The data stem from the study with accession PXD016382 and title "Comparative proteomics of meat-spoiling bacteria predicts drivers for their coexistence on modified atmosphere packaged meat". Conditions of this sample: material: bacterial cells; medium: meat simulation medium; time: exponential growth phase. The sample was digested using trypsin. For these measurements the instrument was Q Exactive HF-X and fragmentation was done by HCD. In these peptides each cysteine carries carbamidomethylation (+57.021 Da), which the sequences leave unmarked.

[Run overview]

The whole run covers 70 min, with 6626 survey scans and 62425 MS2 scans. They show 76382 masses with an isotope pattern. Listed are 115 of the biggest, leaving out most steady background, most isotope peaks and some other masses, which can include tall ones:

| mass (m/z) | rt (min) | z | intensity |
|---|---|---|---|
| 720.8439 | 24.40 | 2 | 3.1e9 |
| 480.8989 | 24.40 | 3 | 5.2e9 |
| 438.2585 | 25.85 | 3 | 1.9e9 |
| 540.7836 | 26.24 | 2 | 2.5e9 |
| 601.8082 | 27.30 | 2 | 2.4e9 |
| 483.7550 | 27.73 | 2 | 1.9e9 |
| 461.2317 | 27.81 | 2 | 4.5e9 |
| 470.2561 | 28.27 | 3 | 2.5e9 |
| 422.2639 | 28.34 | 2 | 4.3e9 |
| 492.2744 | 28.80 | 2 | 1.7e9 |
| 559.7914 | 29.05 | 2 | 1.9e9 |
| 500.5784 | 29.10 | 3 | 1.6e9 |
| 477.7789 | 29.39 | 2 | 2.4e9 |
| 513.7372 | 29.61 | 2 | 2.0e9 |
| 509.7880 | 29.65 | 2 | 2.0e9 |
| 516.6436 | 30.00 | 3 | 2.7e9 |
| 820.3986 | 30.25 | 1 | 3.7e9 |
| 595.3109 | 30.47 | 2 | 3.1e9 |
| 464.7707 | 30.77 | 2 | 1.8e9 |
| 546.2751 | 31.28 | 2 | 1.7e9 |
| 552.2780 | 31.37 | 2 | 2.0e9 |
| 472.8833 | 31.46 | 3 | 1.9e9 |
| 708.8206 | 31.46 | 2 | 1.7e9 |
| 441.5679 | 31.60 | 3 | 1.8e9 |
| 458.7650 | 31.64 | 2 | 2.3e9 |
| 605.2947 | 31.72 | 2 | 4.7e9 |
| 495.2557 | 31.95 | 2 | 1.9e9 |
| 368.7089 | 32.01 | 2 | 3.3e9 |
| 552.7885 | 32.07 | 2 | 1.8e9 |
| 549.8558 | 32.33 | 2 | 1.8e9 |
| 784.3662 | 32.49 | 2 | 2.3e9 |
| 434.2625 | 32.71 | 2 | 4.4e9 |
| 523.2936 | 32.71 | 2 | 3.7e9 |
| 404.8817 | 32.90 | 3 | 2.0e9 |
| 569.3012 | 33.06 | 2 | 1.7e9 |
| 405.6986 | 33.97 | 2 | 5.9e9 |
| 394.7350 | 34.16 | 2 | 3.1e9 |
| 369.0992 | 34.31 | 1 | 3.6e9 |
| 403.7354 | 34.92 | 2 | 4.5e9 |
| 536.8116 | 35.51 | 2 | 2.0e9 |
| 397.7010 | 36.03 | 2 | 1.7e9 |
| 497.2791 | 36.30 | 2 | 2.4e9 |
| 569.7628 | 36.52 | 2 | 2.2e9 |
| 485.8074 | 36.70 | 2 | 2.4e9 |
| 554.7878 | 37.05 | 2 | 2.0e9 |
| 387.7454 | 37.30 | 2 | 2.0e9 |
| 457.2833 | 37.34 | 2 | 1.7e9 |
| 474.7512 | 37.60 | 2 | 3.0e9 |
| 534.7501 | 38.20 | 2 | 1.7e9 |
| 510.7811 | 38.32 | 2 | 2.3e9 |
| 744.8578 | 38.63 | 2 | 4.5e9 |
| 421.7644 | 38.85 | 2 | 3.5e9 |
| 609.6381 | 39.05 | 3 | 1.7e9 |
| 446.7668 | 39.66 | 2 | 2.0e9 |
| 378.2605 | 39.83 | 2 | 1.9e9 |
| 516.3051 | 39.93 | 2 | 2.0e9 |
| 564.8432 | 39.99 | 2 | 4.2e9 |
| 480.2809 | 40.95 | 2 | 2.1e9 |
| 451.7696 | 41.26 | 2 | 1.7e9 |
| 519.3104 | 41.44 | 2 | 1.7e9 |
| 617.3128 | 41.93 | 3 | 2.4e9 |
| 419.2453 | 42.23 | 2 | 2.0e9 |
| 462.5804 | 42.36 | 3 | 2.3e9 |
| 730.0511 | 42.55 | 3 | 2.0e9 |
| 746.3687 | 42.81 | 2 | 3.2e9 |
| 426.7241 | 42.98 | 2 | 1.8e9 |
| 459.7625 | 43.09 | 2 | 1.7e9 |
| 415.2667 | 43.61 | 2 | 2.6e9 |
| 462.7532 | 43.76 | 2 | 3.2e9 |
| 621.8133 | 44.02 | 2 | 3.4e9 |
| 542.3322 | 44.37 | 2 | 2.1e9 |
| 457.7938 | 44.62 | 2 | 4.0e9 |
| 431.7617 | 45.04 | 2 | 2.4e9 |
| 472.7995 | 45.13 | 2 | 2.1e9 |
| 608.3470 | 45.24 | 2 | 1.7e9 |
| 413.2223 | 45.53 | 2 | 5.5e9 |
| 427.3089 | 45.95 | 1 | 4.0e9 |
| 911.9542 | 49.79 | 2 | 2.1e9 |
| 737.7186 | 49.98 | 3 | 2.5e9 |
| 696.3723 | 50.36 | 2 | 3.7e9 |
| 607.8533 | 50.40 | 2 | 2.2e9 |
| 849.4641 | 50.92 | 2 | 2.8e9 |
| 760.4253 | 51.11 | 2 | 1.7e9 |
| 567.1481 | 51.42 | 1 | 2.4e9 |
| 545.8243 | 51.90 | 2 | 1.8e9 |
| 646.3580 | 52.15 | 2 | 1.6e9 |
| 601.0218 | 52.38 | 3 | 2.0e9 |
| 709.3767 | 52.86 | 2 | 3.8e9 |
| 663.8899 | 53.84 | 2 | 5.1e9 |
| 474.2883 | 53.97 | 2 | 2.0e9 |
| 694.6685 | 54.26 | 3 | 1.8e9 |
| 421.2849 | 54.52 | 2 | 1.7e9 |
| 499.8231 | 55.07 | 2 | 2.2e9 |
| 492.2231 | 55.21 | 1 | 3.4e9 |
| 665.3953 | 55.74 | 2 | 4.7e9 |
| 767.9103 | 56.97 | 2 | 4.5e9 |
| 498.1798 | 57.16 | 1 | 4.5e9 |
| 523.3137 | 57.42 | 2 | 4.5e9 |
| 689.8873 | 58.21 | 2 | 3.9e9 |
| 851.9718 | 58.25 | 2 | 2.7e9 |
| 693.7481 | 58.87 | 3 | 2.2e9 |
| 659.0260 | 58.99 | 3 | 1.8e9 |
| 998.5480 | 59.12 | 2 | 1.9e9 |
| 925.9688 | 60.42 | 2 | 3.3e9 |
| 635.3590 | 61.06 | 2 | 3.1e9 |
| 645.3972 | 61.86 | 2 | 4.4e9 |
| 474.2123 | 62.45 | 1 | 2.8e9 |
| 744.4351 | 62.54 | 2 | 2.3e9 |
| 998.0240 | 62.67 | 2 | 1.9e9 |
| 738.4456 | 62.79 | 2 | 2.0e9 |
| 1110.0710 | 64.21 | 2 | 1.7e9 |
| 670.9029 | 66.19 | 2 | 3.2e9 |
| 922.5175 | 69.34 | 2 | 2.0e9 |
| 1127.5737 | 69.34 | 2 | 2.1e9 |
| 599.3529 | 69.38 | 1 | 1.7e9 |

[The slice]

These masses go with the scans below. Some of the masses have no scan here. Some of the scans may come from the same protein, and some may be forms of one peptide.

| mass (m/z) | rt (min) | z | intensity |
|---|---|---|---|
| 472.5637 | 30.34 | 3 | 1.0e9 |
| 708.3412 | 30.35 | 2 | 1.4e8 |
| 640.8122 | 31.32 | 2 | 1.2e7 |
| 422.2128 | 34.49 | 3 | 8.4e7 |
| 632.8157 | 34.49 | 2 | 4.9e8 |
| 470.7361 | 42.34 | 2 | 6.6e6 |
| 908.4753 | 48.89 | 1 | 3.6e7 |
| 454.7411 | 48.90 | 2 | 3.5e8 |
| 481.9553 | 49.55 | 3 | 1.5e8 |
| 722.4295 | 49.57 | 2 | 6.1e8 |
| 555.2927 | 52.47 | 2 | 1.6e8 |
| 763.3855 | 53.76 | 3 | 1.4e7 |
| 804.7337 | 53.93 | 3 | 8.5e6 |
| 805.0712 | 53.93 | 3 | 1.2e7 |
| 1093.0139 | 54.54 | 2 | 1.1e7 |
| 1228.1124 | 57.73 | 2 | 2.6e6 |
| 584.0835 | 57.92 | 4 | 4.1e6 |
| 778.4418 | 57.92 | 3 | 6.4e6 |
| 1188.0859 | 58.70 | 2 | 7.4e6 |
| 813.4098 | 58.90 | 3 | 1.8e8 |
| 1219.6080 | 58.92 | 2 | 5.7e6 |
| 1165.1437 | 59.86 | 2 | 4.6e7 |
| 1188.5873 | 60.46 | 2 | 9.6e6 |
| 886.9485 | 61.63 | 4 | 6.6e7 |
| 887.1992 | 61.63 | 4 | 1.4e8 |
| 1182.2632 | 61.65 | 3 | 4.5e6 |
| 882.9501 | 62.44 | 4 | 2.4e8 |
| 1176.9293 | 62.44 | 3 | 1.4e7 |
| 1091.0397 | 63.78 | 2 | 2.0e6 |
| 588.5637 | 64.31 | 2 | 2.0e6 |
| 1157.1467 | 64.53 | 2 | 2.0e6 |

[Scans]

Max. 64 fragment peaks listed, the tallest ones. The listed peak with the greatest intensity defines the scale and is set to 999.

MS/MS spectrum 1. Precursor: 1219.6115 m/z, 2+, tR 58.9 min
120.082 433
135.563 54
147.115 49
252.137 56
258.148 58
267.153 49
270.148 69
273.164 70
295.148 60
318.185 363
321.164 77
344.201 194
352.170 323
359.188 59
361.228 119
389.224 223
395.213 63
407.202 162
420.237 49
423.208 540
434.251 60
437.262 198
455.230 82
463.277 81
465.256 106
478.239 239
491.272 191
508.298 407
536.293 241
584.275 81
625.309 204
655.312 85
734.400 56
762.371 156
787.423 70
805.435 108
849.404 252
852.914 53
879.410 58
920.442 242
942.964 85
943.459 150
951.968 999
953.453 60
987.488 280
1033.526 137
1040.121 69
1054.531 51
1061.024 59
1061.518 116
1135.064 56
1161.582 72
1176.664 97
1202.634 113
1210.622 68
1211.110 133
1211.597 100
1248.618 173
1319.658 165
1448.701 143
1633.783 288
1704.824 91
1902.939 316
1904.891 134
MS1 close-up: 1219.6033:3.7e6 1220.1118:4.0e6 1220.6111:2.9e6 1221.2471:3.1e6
Annotation: y1 at 147.12, y3 at 407.20, y4 at 478.24, y5 at 625.31, y6 at 762.37, y7 at 849.40, y8 at 920.44, y9 at 1033.53, y10 at 1161.58, y11 at 1248.62, y12 at 1319.66, y13 at 1448.70, y15 at 1633.78, y16 at 1704.82, y16 2+ at 852.91, y18 at 1902.94, y18 2+ at 951.97, y19 2+ at 987.49, y20 2+ at 1061.02, b3 at 318.19, b4 at 465.26, b5 at 536.29, b7 at 734.40, b8 at 805.44, y2-H2O at 258.15, y18-H2O 2+ at 942.96, y18-NH3 2+ at 943.46, b8-H2O at 787.42, a4 at 437.26, a5 at 508.30, int APT-H2O at 252.14, int FF-CO at 267.15, int APT at 270.15, int FF at 295.15, int GFF at 352.17, int GFFA at 423.21, int PTAGQ at 455.23, int PTAGQE at 584.28, F immonium at 120.08, y20 2+ isotope at 1061.52
Shortlist:
#1 LGFFAPTAGQEASQLASHFAMEK | almost certain
Source protein: Pyruvate dehydrogenase E1 component subunit alpha (pdhA, A0AAW9K911)

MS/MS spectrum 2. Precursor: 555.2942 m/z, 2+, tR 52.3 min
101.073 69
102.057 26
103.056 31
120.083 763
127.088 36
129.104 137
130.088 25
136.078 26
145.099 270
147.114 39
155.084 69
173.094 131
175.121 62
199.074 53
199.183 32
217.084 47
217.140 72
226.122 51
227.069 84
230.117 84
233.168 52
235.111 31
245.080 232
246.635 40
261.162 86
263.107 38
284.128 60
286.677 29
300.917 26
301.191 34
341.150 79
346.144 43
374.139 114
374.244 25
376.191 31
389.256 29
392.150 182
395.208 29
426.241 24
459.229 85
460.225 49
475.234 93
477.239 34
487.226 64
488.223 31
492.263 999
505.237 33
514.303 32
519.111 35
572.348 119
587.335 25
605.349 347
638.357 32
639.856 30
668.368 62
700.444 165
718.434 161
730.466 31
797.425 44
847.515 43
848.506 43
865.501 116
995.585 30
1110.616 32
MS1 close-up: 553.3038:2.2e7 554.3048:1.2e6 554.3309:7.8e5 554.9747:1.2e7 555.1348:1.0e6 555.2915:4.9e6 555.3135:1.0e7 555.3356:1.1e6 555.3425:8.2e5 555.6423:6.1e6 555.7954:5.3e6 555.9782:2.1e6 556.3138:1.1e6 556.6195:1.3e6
Annotation: y1 at 175.12, y3 at 395.21, y4 at 492.26, y4 2+ at 246.64, y5 at 605.35, y6 at 718.43, y7 at 865.50, b2 at 245.08, b3 at 392.15, b4 at 505.24, y4-NH3 at 475.23, b2-H2O at 227.07, b3-H2O at 374.14, b4-H2O at 487.23, a1 at 102.06, a2 at 217.08, a4 at 477.24, int PG-CO at 127.09, int PG at 155.08, int FL-CO at 233.17, int DF-CO at 235.11, int FL at 261.16, int DF at 263.11, int DFL at 376.19, F immonium at 120.08, Y immonium at 136.08
Shortlist:
#1 EDFLLPGYR | highly likely
Source protein: Pyruvate dehydrogenase E1 component subunit alpha (pdhA, A0AAW9K911)
Further peaks fit a co-eluting peptide: KTAGVGPADFFPTLNK (3+, m/z 554.97): y1 at 147.11, b3 at 301.19, y3 at 374.24, b6 at 514.30, y5 at 572.35, b9 at 797.43

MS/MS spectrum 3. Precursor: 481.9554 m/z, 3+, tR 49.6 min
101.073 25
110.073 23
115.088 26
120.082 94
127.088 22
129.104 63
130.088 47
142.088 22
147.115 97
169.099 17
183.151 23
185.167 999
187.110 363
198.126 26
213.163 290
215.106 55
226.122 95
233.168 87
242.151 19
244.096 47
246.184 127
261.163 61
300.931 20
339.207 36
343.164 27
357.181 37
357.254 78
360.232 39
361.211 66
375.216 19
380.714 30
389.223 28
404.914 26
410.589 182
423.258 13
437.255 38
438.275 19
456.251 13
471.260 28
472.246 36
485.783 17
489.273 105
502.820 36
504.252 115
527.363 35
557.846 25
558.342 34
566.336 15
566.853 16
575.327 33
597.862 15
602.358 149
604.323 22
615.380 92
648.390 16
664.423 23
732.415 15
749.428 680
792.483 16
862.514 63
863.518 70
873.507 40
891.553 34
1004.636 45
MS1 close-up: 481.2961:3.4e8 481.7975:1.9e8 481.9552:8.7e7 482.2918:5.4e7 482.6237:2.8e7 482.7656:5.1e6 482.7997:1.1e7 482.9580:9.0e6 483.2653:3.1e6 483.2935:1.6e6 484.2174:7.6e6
Annotation: y1 at 147.12, y3 at 357.25, y5 at 527.36, y6 at 664.42, y7 at 792.48, y8 at 891.55, y9 at 1004.64, y9 2+ at 502.82, y10 2+ at 566.85, y11 2+ at 615.38, y11 3+ at 410.59, b2 at 215.11, y1-H2O at 129.10, y1-NH3 at 130.09, y10-NH3 2+ at 558.34, a2 at 187.11, Q immonium at 101.07, H immonium at 110.07
Shortlist:
#1 DVPQLVQHGLPLK | almost certain
Source protein: Pyruvate dehydrogenase E1 component subunit alpha (pdhA, A0AAW9K911)
Further peaks fit a co-eluting peptide: VIFLQDVK (2+, m/z 481.30): b2 at 213.16, y2 at 246.18, b3 at 360.23, y3 at 361.21, y4 at 489.27, y5 at 602.36, y6 at 749.43, y7 at 862.51

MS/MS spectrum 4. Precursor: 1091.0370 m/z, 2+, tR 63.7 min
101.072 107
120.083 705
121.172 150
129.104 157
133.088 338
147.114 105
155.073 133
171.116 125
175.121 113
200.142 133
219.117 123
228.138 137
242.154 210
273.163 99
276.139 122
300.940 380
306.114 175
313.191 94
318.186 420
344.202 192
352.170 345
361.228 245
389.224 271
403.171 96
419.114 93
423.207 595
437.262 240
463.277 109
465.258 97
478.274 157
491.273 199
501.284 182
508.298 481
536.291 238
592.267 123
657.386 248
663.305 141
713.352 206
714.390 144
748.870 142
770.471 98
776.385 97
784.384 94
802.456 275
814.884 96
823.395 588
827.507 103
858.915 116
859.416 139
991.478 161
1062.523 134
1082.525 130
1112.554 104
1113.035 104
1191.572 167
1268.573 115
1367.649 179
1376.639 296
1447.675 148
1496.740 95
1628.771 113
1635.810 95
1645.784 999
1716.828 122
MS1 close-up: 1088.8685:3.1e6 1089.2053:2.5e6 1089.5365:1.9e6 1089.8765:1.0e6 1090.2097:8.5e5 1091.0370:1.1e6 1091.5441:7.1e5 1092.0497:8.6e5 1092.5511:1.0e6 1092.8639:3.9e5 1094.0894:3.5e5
Against scan 1, this peptide measures about 257.15 Da lighter. Recurring here: that scan's b3, b4 and b5. Moved by the same mass: that scan's y7 to 592.27 (y5 here), y8 to 663.31 (y6 here), y9 to 776.39 (y7 here), y11 to 991.48 (y9 here), y12 to 1062.52 (y10 here).
Annotation: y5 at 592.27, y6 at 663.31, y7 at 776.39, y9 at 991.48, y10 at 1062.52, y11 at 1191.57, y13 at 1376.64, y14 at 1447.68, y16 at 1645.78, y16 2+ at 823.40, y17 at 1716.83, y17 2+ at 858.92, b2 at 171.12, b3 at 318.19, b4 at 465.26, b5 at 536.29, y16-NH3 at 1628.77, y16-NH3 2+ at 814.88, a4 at 437.26, a5 at 508.30, prec-NH3 2+ at 1082.53, int QLA at 313.19, int GFF at 352.17, int GFFA at 423.21, Q immonium at 101.07, F immonium at 120.08, y17 2+ isotope at 859.42
Shortlist:
#1 LGFFAPTAGQEASQLASHFAM | almost certain
Source protein: Pyruvate dehydrogenase E1 component subunit alpha (pdhA, A0AAW9K911)

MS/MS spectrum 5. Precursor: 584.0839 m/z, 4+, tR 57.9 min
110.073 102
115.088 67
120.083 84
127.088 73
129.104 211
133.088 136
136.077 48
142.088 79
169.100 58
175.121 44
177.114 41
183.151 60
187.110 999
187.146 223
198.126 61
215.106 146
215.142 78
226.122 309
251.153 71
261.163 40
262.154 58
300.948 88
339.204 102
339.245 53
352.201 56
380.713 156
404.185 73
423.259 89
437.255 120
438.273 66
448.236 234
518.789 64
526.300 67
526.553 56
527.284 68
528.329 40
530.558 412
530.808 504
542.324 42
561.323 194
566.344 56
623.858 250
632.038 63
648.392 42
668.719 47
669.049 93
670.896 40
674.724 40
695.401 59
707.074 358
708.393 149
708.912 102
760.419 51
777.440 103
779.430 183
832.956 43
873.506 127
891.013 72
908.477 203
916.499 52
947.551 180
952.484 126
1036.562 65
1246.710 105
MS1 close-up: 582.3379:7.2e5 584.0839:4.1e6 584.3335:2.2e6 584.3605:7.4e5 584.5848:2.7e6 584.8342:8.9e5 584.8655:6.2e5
Compared with scan 3, this peptide measures about 889.46 Da heavier. Shared peaks include scan 3's b2. Shifted by that mass, divided by the ion's charge: scan 3's y1 to 1036.56 (y8 here), y3 to 1246.71 (y10 here), y9 2+ to 947.55 (y16 2+ here), y11 3+ to 707.07 (y18 3+ here).
Annotation: y1 at 175.12, y2 at 262.15, y3 at 448.24, y4 at 561.32, y5 at 708.39, y6 at 779.43, y7 at 908.48, y8 at 1036.56, y8 2+ at 518.79, y10 at 1246.71, y10 2+ at 623.86, y12 2+ at 708.91, y13 2+ at 777.44, y15 2+ at 891.01, y16 2+ at 947.55, y16 3+ at 632.04, y17 3+ at 674.72, y18 3+ at 707.07, y18 4+ at 530.56, b2 at 215.11, y14-NH3 2+ at 832.96, a2 at 187.11, int PQ-CO at 198.13, int PQ at 226.12, int FL at 261.16, int PQL at 339.20, int PLK at 339.25, H immonium at 110.07, F immonium at 120.08, y18 4+ isotope at 530.81
Shortlist:
#1 DVPQLVQHGLPLKEAFLWSR | almost certain
Source protein: Pyruvate dehydrogenase E1 component subunit alpha (pdhA, A0AAW9K911)

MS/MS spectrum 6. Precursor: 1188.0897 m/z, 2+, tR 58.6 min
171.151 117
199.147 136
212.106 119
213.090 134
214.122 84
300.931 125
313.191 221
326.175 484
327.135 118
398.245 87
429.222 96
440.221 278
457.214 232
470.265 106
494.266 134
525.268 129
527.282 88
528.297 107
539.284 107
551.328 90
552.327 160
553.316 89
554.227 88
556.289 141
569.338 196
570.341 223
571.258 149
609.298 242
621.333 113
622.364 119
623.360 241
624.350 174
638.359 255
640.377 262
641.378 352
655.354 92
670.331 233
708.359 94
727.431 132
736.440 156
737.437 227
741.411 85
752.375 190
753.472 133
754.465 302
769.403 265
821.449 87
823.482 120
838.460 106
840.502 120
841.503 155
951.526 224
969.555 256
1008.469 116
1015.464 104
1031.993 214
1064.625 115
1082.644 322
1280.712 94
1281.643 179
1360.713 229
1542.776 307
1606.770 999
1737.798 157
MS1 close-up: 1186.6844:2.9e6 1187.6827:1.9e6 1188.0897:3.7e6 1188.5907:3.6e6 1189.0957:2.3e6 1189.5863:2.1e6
Annotation: y4 at 494.27, y5 at 609.30, y6 at 708.36, y7 at 821.45, y14 at 1606.77, y15 at 1737.80, y18 2+ at 1031.99, b2 at 199.15, b3 at 313.19, b5 at 525.27, b6 at 638.36, b7 at 769.40, y14-CH4SO at 1542.78, b6-NH3 at 621.33, b7-NH3 at 752.38, a2 at 171.15, int PDL at 326.18, int NPD at 327.14, int NPDL at 440.22, int PDLM at 457.21
Shortlist:
#1 VVNPDLMPDLSDEELVDLM(ox)SK | highly likely
Source protein: Pyruvate dehydrogenase E1 component subunit alpha (pdhA, A0AAW9K911)

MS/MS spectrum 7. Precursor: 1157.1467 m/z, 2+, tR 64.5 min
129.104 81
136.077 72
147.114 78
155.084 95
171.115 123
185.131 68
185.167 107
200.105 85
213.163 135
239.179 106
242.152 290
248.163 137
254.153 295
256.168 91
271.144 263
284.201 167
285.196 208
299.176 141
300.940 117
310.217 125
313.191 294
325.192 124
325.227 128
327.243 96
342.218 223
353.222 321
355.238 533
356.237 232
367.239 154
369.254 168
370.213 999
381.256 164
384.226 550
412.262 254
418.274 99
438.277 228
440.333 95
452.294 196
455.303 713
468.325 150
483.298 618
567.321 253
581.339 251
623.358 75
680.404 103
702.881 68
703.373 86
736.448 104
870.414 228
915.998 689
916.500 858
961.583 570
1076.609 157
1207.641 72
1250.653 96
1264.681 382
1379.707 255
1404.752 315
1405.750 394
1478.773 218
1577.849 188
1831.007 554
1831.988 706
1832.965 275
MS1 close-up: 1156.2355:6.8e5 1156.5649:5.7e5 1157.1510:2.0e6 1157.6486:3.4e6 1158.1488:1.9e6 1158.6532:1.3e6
Annotation: y1 at 147.11, y2 at 248.16, y4 at 418.27, y5 at 581.34, y6 at 680.40, y9 at 961.58, y10 at 1076.61, y11 at 1207.64, y12 at 1264.68, y13 at 1379.71, y14 at 1478.77, y15 at 1577.85, y18 at 1831.01, y18 2+ at 916.00, b2 at 171.12, b3 at 242.15, b4 at 313.19, b5 at 370.21, b6 at 483.30, b9 at 736.45, y1-H2O at 129.10, a4 at 285.20, a5 at 342.22, a6 at 455.30, int AAG at 200.11, int PGV at 254.15, int GVV at 256.17, int LAV at 284.20, int VAAG at 299.18, int GIPG at 325.19, int PGVV at 353.22, int GVVV at 355.24, int IPGV at 367.24, int PLAV at 381.26, int PGVVV at 452.29, int PGVVVD at 567.32, Y immonium at 136.08, y18 2+ isotope at 916.50
Shortlist:
#1 AVAAGIPGVVVDGMDPLAVYAVTK | almost certain
Source protein: Pyruvate dehydrogenase E1 component subunit alpha (pdhA, A0AAW9K911)

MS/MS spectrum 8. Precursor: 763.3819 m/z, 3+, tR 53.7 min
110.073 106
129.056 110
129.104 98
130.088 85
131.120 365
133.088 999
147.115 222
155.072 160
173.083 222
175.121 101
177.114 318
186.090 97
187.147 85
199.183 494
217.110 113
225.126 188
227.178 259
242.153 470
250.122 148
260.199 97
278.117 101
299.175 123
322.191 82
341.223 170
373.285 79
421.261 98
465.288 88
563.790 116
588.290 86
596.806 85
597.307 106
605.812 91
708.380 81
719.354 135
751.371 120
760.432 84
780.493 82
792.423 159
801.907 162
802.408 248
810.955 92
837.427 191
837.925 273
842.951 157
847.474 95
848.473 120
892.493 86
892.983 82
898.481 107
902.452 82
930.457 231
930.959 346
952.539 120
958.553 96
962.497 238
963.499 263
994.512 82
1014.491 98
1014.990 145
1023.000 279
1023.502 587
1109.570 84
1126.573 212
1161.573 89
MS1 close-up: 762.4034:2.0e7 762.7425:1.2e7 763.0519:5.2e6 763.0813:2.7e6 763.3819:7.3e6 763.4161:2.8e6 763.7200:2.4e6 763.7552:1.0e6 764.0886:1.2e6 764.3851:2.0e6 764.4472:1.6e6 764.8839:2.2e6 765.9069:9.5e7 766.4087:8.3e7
Annotation: y1 at 175.12, y2 at 322.19, y3 at 421.26, y6 at 780.49, y8 at 952.54, y16 2+ at 837.93, y18 2+ at 930.96, b2 at 242.15, b3 at 299.18, y20-H2O 2+ at 1014.49, b2-NH3 at 225.13, H immonium at 110.07, y20-H2O 2+ isotope at 1014.99
Shortlist:
#1 LQGQGEAGMN(deam)GGPHGDLFVVFR at M+1 | about even
#2 LQGQ(deam)GEAGMNGGPHGDLFVVFR at M+1 | less likely
#3 LQGQGEAGMNGGPHGDLFVVFR at M+2 | less likely
Either deamidation, or the instrument picked a heavier isotope.
Source protein: Chaperone protein DnaJ (dnaJ, A0AAW9K179)

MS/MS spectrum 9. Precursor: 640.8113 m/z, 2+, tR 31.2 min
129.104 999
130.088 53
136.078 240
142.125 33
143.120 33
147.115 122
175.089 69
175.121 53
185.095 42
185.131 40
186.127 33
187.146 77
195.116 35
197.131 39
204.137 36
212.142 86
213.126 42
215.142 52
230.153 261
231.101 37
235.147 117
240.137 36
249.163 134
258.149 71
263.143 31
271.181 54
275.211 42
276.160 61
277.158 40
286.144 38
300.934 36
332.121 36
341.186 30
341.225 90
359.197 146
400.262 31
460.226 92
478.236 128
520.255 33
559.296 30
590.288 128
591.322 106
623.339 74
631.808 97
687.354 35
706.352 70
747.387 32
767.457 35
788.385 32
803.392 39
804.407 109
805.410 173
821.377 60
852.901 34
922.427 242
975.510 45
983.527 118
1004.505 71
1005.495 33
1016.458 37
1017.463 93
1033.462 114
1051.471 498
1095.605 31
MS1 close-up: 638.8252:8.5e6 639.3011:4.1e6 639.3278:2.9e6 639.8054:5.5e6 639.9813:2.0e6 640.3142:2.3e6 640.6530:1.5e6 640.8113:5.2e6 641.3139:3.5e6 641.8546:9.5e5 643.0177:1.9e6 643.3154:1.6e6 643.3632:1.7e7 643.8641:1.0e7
Annotation: y1 at 147.12, y2 at 276.16, y3 at 478.24, y4 at 591.32, y5 at 706.35, y6 at 821.38, y7 at 922.43, y8 at 1051.47, y9 2+ at 590.29, b2 at 230.15, b3 at 359.20, b7 at 803.39, y1-H2O at 129.10, y1-NH3 at 130.09, y2-H2O at 258.15, y3-H2O at 460.23, y8-H2O at 1033.46, b2-H2O at 212.14, b2-NH3 at 213.13, b3-H2O at 341.19, prec-H2O 2+ at 631.81, int ET at 231.10
Shortlist:
#1 TKETDDIW(ox)EK | highly likely
Source protein: Pyruvate dehydrogenase E1 component subunit alpha (pdhA, A0AAW9K911)

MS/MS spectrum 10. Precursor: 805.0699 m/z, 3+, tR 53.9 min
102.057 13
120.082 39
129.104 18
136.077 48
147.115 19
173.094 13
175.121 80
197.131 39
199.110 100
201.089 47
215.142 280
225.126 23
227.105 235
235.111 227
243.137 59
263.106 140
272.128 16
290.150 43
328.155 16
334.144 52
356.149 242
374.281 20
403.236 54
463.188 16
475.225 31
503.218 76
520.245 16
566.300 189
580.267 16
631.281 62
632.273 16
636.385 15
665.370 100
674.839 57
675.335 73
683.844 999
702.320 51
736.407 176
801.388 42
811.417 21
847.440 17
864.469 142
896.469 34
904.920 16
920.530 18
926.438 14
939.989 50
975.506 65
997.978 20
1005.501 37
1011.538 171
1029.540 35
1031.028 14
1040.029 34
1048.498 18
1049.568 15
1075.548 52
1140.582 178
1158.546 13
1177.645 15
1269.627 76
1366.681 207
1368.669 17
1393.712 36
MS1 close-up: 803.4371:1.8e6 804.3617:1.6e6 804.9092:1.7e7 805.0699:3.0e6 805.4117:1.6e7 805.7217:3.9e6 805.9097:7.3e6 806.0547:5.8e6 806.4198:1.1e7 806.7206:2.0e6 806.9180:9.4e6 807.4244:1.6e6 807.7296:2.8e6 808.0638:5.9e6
Annotation: y1 at 147.12, y3 at 374.28, y5 at 636.39, y8 at 920.53, y9 at 1049.57, y10 at 1177.65, y12 at 1393.71, y14 2+ at 811.42, y16 2+ at 896.47, y17 2+ at 939.99, y18 2+ at 975.51, y19 2+ at 1040.03, y20 2+ at 1075.55, b2 at 263.11, b3 at 334.14, b4 at 463.19, y1-H2O at 129.10, y19-H2O 2+ at 1031.03, a2 at 235.11, E immonium at 102.06, F immonium at 120.08
Shortlist:
#1 DFAEASGIEVSEQEGNIFDKVK at M+1 | almost certain
Source protein: Chaperone protein DnaJ (dnaJ, A0AAW9K179)

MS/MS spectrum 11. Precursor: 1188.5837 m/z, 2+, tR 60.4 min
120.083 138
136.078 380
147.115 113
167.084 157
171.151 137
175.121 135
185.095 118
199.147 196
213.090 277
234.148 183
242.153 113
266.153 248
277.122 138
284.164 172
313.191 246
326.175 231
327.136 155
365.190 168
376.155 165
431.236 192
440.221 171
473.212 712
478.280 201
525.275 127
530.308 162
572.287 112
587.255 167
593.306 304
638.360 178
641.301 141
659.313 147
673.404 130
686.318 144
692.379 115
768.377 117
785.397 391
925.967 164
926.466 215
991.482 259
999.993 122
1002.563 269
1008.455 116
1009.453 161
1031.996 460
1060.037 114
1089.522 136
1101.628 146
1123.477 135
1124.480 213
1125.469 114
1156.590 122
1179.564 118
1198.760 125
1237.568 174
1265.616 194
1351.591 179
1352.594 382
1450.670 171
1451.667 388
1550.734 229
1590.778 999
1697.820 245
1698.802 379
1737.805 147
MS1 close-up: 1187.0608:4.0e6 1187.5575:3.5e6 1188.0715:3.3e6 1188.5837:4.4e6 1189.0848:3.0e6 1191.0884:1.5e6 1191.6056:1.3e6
Annotation: y1 at 147.12, y2 at 234.15, y3 at 365.19, y4 at 478.28, y5 at 593.31, y6 at 692.38, y11 at 1265.62, y14 at 1590.78, y15 at 1737.81, y18 2+ at 1032.00, b2 at 199.15, b3 at 313.19, b5 at 525.28, b6 at 638.36, b7 at 785.40, y18-CH4SO 2+ at 999.99, b7-NH3 at 768.38, a2 at 171.15, prec-NH3 2+ at 1179.56, int PDL at 326.18, int NPD at 327.14, int NPDL at 440.22, int PDLM(ox) at 473.21
Shortlist:
#1 VVNPDLM(ox)PDLSDEELVDLMSK at M+1 | almost certain
Source protein: Pyruvate dehydrogenase E1 component subunit alpha (pdhA, A0AAW9K911)

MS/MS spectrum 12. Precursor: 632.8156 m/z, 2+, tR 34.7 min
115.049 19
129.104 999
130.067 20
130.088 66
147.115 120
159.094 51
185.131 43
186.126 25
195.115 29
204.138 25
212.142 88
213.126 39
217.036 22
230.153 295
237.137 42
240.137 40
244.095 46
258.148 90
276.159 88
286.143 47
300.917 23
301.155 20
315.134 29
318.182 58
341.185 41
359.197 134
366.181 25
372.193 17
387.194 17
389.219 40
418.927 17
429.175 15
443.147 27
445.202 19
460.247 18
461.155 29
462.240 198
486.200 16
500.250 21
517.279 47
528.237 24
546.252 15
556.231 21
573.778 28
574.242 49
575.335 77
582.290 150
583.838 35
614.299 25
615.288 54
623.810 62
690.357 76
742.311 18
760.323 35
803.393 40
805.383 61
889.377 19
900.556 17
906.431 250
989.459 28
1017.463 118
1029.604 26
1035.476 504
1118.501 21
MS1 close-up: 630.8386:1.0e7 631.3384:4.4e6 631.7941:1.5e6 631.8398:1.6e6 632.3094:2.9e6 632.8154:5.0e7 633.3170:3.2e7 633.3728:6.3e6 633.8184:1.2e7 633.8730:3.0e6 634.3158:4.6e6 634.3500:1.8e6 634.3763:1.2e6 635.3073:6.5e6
Against scan 9, this peptide measures about 15.99 Da lighter. Recurring here: scan 9's b2, b3, b7, y1 and y2. Shifted by that mass: scan 9's y3 to 462.24, y5 to 690.36, y6 to 805.38, y7 to 906.43, y8 to 1035.48.
Annotation: y1 at 147.12, y2 at 276.16, y3 at 462.24, y5 at 690.36, y6 at 805.38, y7 at 906.43, y8 at 1035.48, y9 2+ at 582.29, b2 at 230.15, b3 at 359.20, b4 at 460.25, b7 at 803.39, y1-H2O at 129.10, y1-NH3 at 130.09, y2-H2O at 258.15, y7-NH3 2+ at 445.20, y8-H2O at 1017.46, y9-NH3 2+ at 573.78, b2-H2O at 212.14, b2-NH3 at 213.13, b3-H2O at 341.19, prec-H2O 2+ at 623.81, int ETDD at 461.16, W immonium at 159.09
Shortlist:
#1 TKETDDIWEK | almost certain
Source protein: Pyruvate dehydrogenase E1 component subunit alpha (pdhA, A0AAW9K911)

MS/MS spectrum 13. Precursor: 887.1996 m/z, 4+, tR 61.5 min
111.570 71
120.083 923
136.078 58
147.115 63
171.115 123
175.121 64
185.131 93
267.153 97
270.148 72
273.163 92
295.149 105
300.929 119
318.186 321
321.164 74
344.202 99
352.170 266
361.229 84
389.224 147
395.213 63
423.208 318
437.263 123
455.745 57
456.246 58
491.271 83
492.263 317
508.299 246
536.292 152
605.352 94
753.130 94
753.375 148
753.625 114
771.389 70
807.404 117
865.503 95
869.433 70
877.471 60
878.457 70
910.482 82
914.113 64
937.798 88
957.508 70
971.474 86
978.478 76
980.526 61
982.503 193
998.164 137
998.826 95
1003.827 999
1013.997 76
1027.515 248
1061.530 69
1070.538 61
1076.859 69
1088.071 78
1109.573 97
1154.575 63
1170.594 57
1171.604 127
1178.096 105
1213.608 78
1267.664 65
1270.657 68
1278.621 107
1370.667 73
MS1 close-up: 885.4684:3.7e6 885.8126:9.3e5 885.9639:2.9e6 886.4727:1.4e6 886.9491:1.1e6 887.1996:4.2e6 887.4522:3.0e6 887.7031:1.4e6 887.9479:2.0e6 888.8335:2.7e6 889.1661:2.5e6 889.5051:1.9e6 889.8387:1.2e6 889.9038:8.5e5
Annotation: y1 at 175.12, y3 at 395.21, y4 at 492.26, y5 at 605.35, y7 at 865.50, y8 at 980.53, y9 at 1109.57, y11 3+ at 456.25, y16 2+ at 978.48, y17 2+ at 1014.00, y18 2+ at 1070.54, y20 2+ at 1178.10, y21 2+ at 1213.61, y24 2+ at 1370.67, y24 3+ at 914.11, y25 3+ at 937.80, y26 3+ at 971.47, y27 3+ at 1003.83, y28 3+ at 1027.52, b2 at 171.12, b3 at 318.19, b5 at 536.29, y2-NH3 at 321.16, y18-H2O 2+ at 1061.53, a5 at 508.30, int LA at 185.13, int FF-CO at 267.15, int APT at 270.15, int FF at 295.15, int GFF at 352.17, int GFFA at 423.21, F immonium at 120.08, Y immonium at 136.08
Shortlist:
#1 LGFFAPTAGQEASQLASHFAM(ox)EKEDFLLPGYR at M+1 | almost certain
Source protein: Pyruvate dehydrogenase E1 component subunit alpha (pdhA, A0AAW9K911)

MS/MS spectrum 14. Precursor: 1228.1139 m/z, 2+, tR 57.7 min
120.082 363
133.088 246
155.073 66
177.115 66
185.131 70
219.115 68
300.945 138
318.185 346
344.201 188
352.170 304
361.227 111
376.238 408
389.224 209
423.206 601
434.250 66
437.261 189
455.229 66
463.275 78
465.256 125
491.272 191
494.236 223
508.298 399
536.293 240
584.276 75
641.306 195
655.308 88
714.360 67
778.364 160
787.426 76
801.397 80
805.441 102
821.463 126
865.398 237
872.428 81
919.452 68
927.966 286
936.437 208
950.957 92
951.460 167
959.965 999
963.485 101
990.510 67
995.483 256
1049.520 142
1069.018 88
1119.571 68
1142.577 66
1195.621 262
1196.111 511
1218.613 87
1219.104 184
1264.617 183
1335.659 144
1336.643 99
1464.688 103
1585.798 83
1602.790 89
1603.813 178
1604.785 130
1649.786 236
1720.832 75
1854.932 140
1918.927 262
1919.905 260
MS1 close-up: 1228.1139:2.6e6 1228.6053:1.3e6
Annotation: y4 at 494.24, y5 at 641.31, y6 at 778.36, y7 at 865.40, y8 at 936.44, y9 at 1049.52, y11 at 1264.62, y12 at 1335.66, y13 at 1464.69, y15 at 1649.79, y16 at 1720.83, y18 at 1918.93, y18 2+ at 959.97, y19 2+ at 995.48, y20 2+ at 1069.02, b3 at 318.19, b4 at 465.26, b5 at 536.29, b8 at 805.44, b10 at 990.51, b11 at 1119.57, y7-CH4SO at 801.40, y18-CH4SO at 1854.93, y18-CH4SO 2+ at 927.97, y18-H2O 2+ at 950.96, y18-NH3 2+ at 951.46, y19-CH4SO 2+ at 963.49, b8-H2O at 787.43, a4 at 437.26, a5 at 508.30, prec-H2O 2+ at 1218.61, prec-NH3 2+ at 1219.10, int LA at 185.13, int FA at 219.12, int GFF at 352.17, int GFFA at 423.21, int PTAGQ at 455.23, int PTAGQE at 584.28, F immonium at 120.08
Shortlist:
#1 LGFFAPTAGQEASQLASHFAM(ox)EK at M+1 | almost certain
Source protein: Pyruvate dehydrogenase E1 component subunit alpha (pdhA, A0AAW9K911)

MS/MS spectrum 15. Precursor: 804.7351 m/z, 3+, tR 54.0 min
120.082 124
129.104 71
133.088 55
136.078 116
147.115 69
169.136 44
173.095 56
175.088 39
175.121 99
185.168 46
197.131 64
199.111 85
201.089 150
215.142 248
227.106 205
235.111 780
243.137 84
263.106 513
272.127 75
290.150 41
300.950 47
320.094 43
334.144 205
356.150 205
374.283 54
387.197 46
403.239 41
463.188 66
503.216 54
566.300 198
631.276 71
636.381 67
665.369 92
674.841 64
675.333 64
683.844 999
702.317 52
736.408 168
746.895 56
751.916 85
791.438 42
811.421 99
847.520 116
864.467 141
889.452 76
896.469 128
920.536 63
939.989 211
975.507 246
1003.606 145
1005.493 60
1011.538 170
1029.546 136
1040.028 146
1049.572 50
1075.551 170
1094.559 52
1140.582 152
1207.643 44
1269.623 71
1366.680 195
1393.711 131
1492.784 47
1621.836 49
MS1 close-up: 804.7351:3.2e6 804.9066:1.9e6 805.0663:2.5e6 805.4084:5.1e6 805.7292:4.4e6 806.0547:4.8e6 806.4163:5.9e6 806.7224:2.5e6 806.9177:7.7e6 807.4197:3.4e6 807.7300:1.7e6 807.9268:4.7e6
Annotation: y1 at 147.12, y3 at 374.28, y5 at 636.38, y8 at 920.54, y9 at 1049.57, y12 at 1393.71, y13 at 1492.78, y13 2+ at 746.90, y14 at 1621.84, y14 2+ at 811.42, y16 2+ at 896.47, y17 2+ at 939.99, y18 2+ at 975.51, y19 2+ at 1040.03, y20 2+ at 1075.55, b2 at 263.11, b3 at 334.14, b4 at 463.19, y1-H2O at 129.10, a2 at 235.11, int AEA at 272.13, F immonium at 120.08
Shortlist:
#1 DFAEASGIEVSEQEGNIFDKVK | almost certain
Source protein: Chaperone protein DnaJ (dnaJ, A0AAW9K179)
Further peaks fit a co-eluting peptide: EIPEEFQAVYLDR (2+, m/z 804.91): y1 at 175.12, b2 at 243.14, y2 at 290.15, y3 at 403.24, y4 at 566.30, y5 at 665.37, y6 at 736.41, y7 at 864.47, y8 at 1011.54, y9 at 1140.58, y10 at 1269.62, y11 at 1366.68

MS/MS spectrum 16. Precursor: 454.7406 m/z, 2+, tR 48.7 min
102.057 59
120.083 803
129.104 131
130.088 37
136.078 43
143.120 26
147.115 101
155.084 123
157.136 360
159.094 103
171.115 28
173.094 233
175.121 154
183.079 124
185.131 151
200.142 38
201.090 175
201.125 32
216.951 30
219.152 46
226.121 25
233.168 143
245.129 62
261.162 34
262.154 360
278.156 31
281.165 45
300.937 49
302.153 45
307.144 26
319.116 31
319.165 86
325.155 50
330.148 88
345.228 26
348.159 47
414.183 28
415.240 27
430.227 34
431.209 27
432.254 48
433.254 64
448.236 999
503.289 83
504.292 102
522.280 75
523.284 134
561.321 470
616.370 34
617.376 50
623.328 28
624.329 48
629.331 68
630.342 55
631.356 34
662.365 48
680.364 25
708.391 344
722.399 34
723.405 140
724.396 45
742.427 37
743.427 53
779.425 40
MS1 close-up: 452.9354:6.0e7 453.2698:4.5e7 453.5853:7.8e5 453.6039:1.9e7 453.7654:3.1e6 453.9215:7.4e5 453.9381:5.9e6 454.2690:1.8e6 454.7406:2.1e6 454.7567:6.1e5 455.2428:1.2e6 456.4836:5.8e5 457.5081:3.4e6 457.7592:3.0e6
Compared with scan 5, the neutral mass is about 1424.84 Da lighter. Shared peaks include that scan's y1, y2, y3, y4, y5 and y6.
Annotation: y1 at 175.12, y2 at 262.15, y3 at 448.24, y4 at 561.32, y4 2+ at 281.17, y5 at 708.39, y6 at 779.43, b2 at 201.09, b3 at 348.16, y2-NH3 at 245.13, y3-H2O at 430.23, y3-NH3 at 431.21, b2-H2O at 183.08, b3-H2O at 330.15, a1 at 102.06, a2 at 173.09, int FL-CO at 233.17, int FL at 261.16, F immonium at 120.08, W immonium at 159.09
Shortlist:
#1 EAFLWSR | almost certain
Source protein: Pyruvate dehydrogenase E1 component subunit alpha (pdhA, A0AAW9K911)

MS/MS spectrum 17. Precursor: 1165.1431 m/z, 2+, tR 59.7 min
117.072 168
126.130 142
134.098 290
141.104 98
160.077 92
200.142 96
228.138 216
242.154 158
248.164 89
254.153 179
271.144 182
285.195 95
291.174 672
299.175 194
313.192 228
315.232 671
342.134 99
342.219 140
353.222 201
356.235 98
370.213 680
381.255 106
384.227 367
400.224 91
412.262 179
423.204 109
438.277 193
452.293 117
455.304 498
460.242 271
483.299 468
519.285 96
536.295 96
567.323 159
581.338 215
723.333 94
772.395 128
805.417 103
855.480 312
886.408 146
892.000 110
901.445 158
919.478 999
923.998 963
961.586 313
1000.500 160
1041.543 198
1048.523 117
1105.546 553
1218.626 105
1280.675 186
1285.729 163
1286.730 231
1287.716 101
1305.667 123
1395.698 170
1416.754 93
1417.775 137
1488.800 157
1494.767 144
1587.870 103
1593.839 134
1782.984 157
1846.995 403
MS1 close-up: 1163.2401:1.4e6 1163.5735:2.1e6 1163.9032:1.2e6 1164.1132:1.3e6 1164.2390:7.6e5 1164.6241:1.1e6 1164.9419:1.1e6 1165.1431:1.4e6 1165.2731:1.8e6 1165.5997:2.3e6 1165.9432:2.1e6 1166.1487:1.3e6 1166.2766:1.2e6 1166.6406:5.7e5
Against scan 7, this peptide measures about 15.99 Da heavier. The peaks in common include scan 7's b3, b4, b5, b6, y2, y5 and y9. Moved by the same mass: that scan's y12 to 1280.68, y13 to 1395.70, y14 to 1494.77, y15 to 1593.84, y18 to 1847.00.
Annotation: y2 at 248.16, y5 at 581.34, y9 at 961.59, y12 at 1280.68, y13 at 1395.70, y14 at 1494.77, y15 at 1593.84, y18 at 1847.00, y18 2+ at 924.00, b3 at 242.15, b4 at 313.19, b5 at 370.21, b6 at 483.30, y18-CH4SO at 1782.98, y18-CH4SO 2+ at 892.00, a4 at 285.20, a5 at 342.22, a6 at 455.30, int PGV at 254.15, int VAAG at 299.18, int PGVV at 353.22, int PLAV at 381.26, int PGVVV at 452.29, int PGVVVD at 567.32
Shortlist:
#1 AVAAGIPGVVVDGM(ox)DPLAVYAVTK | highly likely
Source protein: Pyruvate dehydrogenase E1 component subunit alpha (pdhA, A0AAW9K911)

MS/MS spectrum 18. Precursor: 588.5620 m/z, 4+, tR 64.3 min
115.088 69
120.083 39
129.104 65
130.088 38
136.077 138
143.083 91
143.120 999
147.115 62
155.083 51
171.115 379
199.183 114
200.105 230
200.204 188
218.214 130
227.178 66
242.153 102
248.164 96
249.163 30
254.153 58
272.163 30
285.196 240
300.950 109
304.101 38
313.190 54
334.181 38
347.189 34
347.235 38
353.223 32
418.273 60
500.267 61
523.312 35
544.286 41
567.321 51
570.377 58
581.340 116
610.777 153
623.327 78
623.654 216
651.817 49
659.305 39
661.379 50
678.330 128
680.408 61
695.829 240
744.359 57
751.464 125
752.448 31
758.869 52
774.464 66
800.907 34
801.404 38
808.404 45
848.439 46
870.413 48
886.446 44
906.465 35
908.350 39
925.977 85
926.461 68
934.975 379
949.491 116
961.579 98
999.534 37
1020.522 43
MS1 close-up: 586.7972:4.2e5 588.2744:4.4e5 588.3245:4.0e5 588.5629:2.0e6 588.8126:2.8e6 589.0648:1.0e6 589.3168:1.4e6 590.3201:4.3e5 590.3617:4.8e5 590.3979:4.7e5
Against scan 7, the neutral mass is about 37.94 Da heavier. The peaks in common include that scan's b3, b4, y1, y2, y4, y5, y6 and y9. Moved by the same mass, divided by the ion's charge: scan 7's y18 2+ to 934.98.
Annotation: y1 at 147.12, y2 at 248.16, y3 at 347.24, y4 at 418.27, y5 at 581.34, y6 at 680.41, y9 at 961.58, y12 2+ at 651.82, y14 2+ at 758.87, y15 2+ at 808.40, y17 2+ at 886.45, y18 2+ at 934.98, b2 at 171.12, b3 at 242.15, b4 at 313.19, y1-H2O at 129.10, y1-NH3 at 130.09, y18-H2O 2+ at 925.98, y18-NH3 2+ at 926.46, a2 at 143.12, a4 at 285.20, int AA-CO at 115.09, int AA at 143.08, int PG at 155.08, int AAG at 200.11, int PGV at 254.15, int AVT at 272.16, int DGM at 304.10, int AVY at 334.18, int PGVV at 353.22, int PGVVVD at 567.32, Y immonium at 136.08
Shortlist:
#1 AVAAGIPGVVVDGMDPLAVYAVTK + a calcium ion in place of two protons (+37.947 Da) (site open) | highly likely
Source protein: Pyruvate dehydrogenase E1 component subunit alpha (pdhA, A0AAW9K911)

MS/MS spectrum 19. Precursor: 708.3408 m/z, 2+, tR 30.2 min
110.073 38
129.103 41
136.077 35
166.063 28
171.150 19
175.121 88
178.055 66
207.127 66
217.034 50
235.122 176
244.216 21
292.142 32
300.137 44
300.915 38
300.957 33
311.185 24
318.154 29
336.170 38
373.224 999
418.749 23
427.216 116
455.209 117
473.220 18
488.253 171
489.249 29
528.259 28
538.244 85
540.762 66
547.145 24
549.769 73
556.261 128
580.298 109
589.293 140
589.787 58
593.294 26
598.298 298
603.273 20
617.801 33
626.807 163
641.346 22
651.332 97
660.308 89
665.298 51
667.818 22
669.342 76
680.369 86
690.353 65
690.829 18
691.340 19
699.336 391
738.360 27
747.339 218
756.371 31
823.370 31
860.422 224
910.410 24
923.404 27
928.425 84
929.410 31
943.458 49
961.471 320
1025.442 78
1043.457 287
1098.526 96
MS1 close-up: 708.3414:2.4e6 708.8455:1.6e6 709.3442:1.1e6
Annotation: y1 at 175.12, y3 at 373.22, y4 at 488.25, y6 at 660.31, y7 at 747.34, y8 at 860.42, y9 at 961.47, y10 at 1098.53, y10 2+ at 549.77, y11 2+ at 598.30, y12 2+ at 626.81, b4 at 455.21, b5 at 556.26, b6 at 669.34, b7 at 756.37, b9 at 928.43, b10 at 1043.46, y9-H2O at 943.46, y10-H2O 2+ at 540.76, y11-H2O 2+ at 589.29, y11-NH3 2+ at 589.79, y12-H2O 2+ at 617.80, b3-H2O at 300.14, b5-H2O at 538.24, b6-H2O at 651.33, b7-H2O at 738.36, b9-H2O at 910.41, b10-H2O at 1025.44, a4 at 427.22, a5 at 528.26, a6 at 641.35, prec-H2O 2+ at 699.34, int PH-CO at 207.13, int PH at 235.12, int GPH at 292.14, int PHT at 336.17, H immonium at 110.07, Y immonium at 136.08
Shortlist:
#1 YGPHTLSGDDPTR | almost certain
Source protein: Pyruvate dehydrogenase E1 component subunit alpha (pdhA, A0AAW9K911)

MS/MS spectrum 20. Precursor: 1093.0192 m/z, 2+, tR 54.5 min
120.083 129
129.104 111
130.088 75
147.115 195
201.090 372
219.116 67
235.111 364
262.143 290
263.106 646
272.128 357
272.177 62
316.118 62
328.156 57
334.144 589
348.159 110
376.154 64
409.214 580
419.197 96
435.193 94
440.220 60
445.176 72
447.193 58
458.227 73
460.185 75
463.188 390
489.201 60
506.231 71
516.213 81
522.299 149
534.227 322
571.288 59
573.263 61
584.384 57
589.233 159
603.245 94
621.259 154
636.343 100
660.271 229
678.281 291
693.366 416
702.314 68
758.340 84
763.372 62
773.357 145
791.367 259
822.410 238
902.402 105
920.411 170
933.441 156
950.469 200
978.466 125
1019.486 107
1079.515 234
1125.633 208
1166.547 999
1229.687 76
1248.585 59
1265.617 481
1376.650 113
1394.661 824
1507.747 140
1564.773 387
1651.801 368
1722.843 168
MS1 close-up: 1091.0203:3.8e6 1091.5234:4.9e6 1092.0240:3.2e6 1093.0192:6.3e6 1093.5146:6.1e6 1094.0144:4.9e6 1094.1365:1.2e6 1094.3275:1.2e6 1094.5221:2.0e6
Relative to scan 15, the neutral mass is about 227.16 Da lighter. Shared peaks include scan 15's b2, b3, b4 and y1. Shifted by that mass: that scan's y5 to 409.21 (y3 here), y8 to 693.37 (y6 here), y9 to 822.41 (y7 here), y12 to 1166.55 (y10 here), y13 to 1265.62 (y11 here).
Annotation: y1 at 147.12, y2 at 262.14, y3 at 409.21, y4 at 522.30, y5 at 636.34, y6 at 693.37, y7 at 822.41, y8 at 950.47, y9 at 1079.52, y10 at 1166.55, y11 at 1265.62, y12 at 1394.66, y13 at 1507.75, y14 at 1564.77, y15 at 1651.80, y16 at 1722.84, b2 at 263.11, b3 at 334.14, b4 at 463.19, b5 at 534.23, b6 at 621.26, b7 at 678.28, b8 at 791.37, b9 at 920.41, b10 at 1019.49, y1-H2O at 129.10, y1-NH3 at 130.09, y8-NH3 at 933.44, y11-NH3 at 1248.59, y12-H2O at 1376.65, b4-H2O at 445.18, b5-H2O at 516.21, b6-H2O at 603.25, b7-H2O at 660.27, b8-H2O at 773.36, b9-H2O at 902.40, a2 at 235.11, a4 at 435.19, a5 at 506.23, a8 at 763.37, int AE at 201.09, int FA at 219.12, int AEA at 272.13, int FAE at 348.16, int FAEA at 419.20, F immonium at 120.08
Shortlist:
#1 DFAEASGIEVSEQEGNIFDK | almost certain
Source protein: Chaperone protein DnaJ (dnaJ, A0AAW9K179)

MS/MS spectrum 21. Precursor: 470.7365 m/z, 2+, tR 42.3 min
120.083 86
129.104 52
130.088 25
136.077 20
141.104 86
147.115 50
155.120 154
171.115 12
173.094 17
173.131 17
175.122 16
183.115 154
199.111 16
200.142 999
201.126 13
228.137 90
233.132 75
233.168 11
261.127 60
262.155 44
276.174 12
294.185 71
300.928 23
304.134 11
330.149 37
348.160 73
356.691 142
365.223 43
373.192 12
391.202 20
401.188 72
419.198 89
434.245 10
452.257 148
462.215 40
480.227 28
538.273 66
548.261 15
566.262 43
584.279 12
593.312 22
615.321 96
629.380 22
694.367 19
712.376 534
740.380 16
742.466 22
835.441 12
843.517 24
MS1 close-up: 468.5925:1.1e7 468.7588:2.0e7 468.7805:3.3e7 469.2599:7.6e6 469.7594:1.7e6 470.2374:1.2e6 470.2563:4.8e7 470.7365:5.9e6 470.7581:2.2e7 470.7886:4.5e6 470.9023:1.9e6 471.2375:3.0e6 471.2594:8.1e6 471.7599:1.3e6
Annotation: y1 at 175.12, y2 at 262.16, y3 at 480.23, y4 at 593.31, y5 at 740.38, b3 at 348.16, y3-H2O at 462.22, b3-H2O at 330.15, a2 at 173.09, F immonium at 120.08
Shortlist:
#1 EAFLW(diox)SR | about even
Source protein: Pyruvate dehydrogenase E1 component subunit alpha (pdhA, A0AAW9K911), if the peptide is right

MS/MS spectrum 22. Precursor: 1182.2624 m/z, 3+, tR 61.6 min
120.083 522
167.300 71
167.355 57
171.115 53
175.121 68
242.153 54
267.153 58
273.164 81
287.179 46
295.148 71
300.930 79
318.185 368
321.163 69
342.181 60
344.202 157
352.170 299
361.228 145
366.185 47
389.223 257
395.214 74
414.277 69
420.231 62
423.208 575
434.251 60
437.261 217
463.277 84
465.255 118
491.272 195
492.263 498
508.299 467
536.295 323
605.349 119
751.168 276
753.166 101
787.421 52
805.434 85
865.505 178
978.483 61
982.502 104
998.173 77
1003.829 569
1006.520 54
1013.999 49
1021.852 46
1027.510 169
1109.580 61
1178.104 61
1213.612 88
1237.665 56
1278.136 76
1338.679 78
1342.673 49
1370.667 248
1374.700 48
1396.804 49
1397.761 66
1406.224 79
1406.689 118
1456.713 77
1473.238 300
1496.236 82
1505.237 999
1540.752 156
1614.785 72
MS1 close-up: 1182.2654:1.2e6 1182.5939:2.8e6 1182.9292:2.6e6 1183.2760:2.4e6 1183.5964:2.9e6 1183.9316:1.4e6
Compared with scan 1, this peptide measures about 1106.56 Da heavier. The peaks in common include scan 1's b3, b4, b5 and b8. Moved by the same mass, divided by the ion's charge: that scan's y18 2+ to 1505.24 (y27 2+ here), y19 2+ to 1540.75 (y28 2+ here).
Annotation: y1 at 175.12, y4 at 492.26, y5 at 605.35, y7 at 865.51, y9 at 1109.58, y10 at 1237.67, y16 2+ at 978.48, y17 2+ at 1014.00, y21 2+ at 1213.61, y22 2+ at 1278.14, y24 2+ at 1370.67, y26 2+ at 1456.71, y27 2+ at 1505.24, y28 2+ at 1540.75, b2 at 171.12, b3 at 318.19, b4 at 465.26, b5 at 536.30, b8 at 805.43, y2-NH3 at 321.16, y24-CH4SO 2+ at 1338.68, y27-CH4SO 2+ at 1473.24, y27-H2O 2+ at 1496.24, b8-H2O at 787.42, a4 at 437.26, a5 at 508.30, int QL at 242.15, int FF-CO at 267.15, int FF at 295.15, int GFF at 352.17, int FFA at 366.19, int GFFA at 423.21, F immonium at 120.08
Shortlist:
#1 LGFFAPTAGQEASQLASHFAM(ox)EKEDFLLPGYR | almost certain
Source protein: Pyruvate dehydrogenase E1 component subunit alpha (pdhA, A0AAW9K911)

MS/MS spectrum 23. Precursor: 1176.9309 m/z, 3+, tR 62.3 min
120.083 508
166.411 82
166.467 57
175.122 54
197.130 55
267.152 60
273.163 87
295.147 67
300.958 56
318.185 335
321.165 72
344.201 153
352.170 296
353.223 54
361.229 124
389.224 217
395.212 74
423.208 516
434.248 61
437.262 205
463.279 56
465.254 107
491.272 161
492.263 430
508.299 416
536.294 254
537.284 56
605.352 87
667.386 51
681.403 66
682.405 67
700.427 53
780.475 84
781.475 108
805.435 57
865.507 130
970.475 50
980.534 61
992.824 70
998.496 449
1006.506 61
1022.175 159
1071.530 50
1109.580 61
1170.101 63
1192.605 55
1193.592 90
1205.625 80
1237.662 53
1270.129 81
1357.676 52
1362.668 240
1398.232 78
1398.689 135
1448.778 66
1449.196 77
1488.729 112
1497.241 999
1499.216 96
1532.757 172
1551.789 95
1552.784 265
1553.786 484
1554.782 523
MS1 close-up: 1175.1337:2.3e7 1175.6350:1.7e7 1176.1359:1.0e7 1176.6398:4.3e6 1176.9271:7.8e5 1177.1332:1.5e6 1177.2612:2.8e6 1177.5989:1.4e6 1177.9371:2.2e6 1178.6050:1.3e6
Relative to scan 22, the neutral mass is about 15.99 Da lighter. Shared peaks include scan 22's b5, b8, y1, y4, y5, y7, y9 and y10. Shifted by that mass, divided by the ion's charge: scan 22's y16 2+ to 970.48, y21 2+ to 1205.63, y22 2+ to 1270.13, y24 2+ to 1362.67, y27 2+ to 1497.24.
Annotation: y1 at 175.12, y3 at 395.21, y4 at 492.26, y5 at 605.35, y7 at 865.51, y8 at 980.53, y9 at 1109.58, y10 at 1237.66, y16 2+ at 970.48, y20 2+ at 1170.10, y21 2+ at 1205.63, y22 2+ at 1270.13, y24 2+ at 1362.67, y27 2+ at 1497.24, y28 2+ at 1532.76, b3 at 318.19, b4 at 465.25, b5 at 536.29, b8 at 805.44, y2-NH3 at 321.17, y13-NH3 at 1551.79, y27-NH3 2+ at 1488.73, a4 at 437.26, a5 at 508.30, int GFF at 352.17, int GFFA at 423.21, F immonium at 120.08
Shortlist:
#1 LGFFAPTAGQEASQLASHFAMEKEDFLLPGYR | highly likely
Source protein: Pyruvate dehydrogenase E1 component subunit alpha (pdhA, A0AAW9K911)

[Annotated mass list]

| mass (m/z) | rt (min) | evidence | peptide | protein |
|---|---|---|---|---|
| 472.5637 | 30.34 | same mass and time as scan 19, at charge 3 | YGPHTLSGDDPTR | pdhA |
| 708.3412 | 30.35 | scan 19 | YGPHTLSGDDPTR | pdhA |
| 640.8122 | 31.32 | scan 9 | TKETDDIW(ox)EK | pdhA |
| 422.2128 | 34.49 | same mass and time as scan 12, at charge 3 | TKETDDIWEK | pdhA |
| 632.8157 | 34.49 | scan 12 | TKETDDIWEK | pdhA |
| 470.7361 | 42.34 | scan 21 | EAFLW(diox)SR (only a guess) | pdhA, if the peptide is right |
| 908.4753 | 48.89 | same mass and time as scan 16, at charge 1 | EAFLWSR | pdhA |
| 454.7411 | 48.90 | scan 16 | EAFLWSR | pdhA |
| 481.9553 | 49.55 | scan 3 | DVPQLVQHGLPLK | pdhA |
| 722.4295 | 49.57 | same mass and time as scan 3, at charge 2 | DVPQLVQHGLPLK | pdhA |
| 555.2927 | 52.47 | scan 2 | EDFLLPGYR | pdhA |
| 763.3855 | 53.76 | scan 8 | LQGQGEAGMN(deam)GGPHGDLFVVFR at M+1 (uncertain) | dnaJ |
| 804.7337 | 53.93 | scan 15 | DFAEASGIEVSEQEGNIFDKVK | dnaJ |
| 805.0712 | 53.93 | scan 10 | DFAEASGIEVSEQEGNIFDKVK at M+1 | dnaJ |
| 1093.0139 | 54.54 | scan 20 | DFAEASGIEVSEQEGNIFDK | dnaJ |
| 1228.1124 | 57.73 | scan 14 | LGFFAPTAGQEASQLASHFAM(ox)EK at M+1 | pdhA |
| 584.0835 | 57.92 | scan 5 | DVPQLVQHGLPLKEAFLWSR | pdhA |
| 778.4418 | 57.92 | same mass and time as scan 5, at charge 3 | DVPQLVQHGLPLKEAFLWSR | pdhA |
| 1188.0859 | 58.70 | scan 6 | VVNPDLMPDLSDEELVDLM(ox)SK | pdhA |
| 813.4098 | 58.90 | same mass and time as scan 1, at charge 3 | LGFFAPTAGQEASQLASHFAMEK | pdhA |
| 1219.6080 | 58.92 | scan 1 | LGFFAPTAGQEASQLASHFAMEK | pdhA |
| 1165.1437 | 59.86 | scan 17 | AVAAGIPGVVVDGM(ox)DPLAVYAVTK | pdhA |
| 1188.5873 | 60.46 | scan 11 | VVNPDLM(ox)PDLSDEELVDLMSK at M+1 | pdhA |
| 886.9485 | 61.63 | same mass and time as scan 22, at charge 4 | LGFFAPTAGQEASQLASHFAM(ox)EKEDFLLPGYR | pdhA |
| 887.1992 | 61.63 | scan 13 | LGFFAPTAGQEASQLASHFAM(ox)EKEDFLLPGYR at M+1 | pdhA |
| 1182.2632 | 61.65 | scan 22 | LGFFAPTAGQEASQLASHFAM(ox)EKEDFLLPGYR | pdhA |
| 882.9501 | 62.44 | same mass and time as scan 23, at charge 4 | LGFFAPTAGQEASQLASHFAMEKEDFLLPGYR | pdhA |
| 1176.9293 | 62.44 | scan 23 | LGFFAPTAGQEASQLASHFAMEKEDFLLPGYR | pdhA |
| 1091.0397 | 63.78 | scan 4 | LGFFAPTAGQEASQLASHFAM | pdhA |
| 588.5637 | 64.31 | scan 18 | AVAAGIPGVVVDGMDPLAVYAVTK and a calcium ion in place of two protons (+37.947 Da), position not fixed by the fragments | pdhA |
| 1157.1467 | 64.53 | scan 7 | AVAAGIPGVVVDGMDPLAVYAVTK | pdhA |

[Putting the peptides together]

- Scans 1, 2, 3, 4, 5, 6, 7, 9, 11, 12, 13, 14, 16, 17, 18, 19, 22 and 23: 11 peptides of Pyruvate dehydrogenase E1 component subunit alpha (pdhA, A0AAW9K911). These scans cover residues 34-54, 74-125, 225-248, 270-282 and 285-294 of its 370 residues. Scan 21 may belong here too.
- Scans 8, 10, 15 and 20: 3 peptides of Chaperone protein DnaJ (dnaJ, A0AAW9K179). These scans cover residues 242-263 and 357-378 of its 390 residues.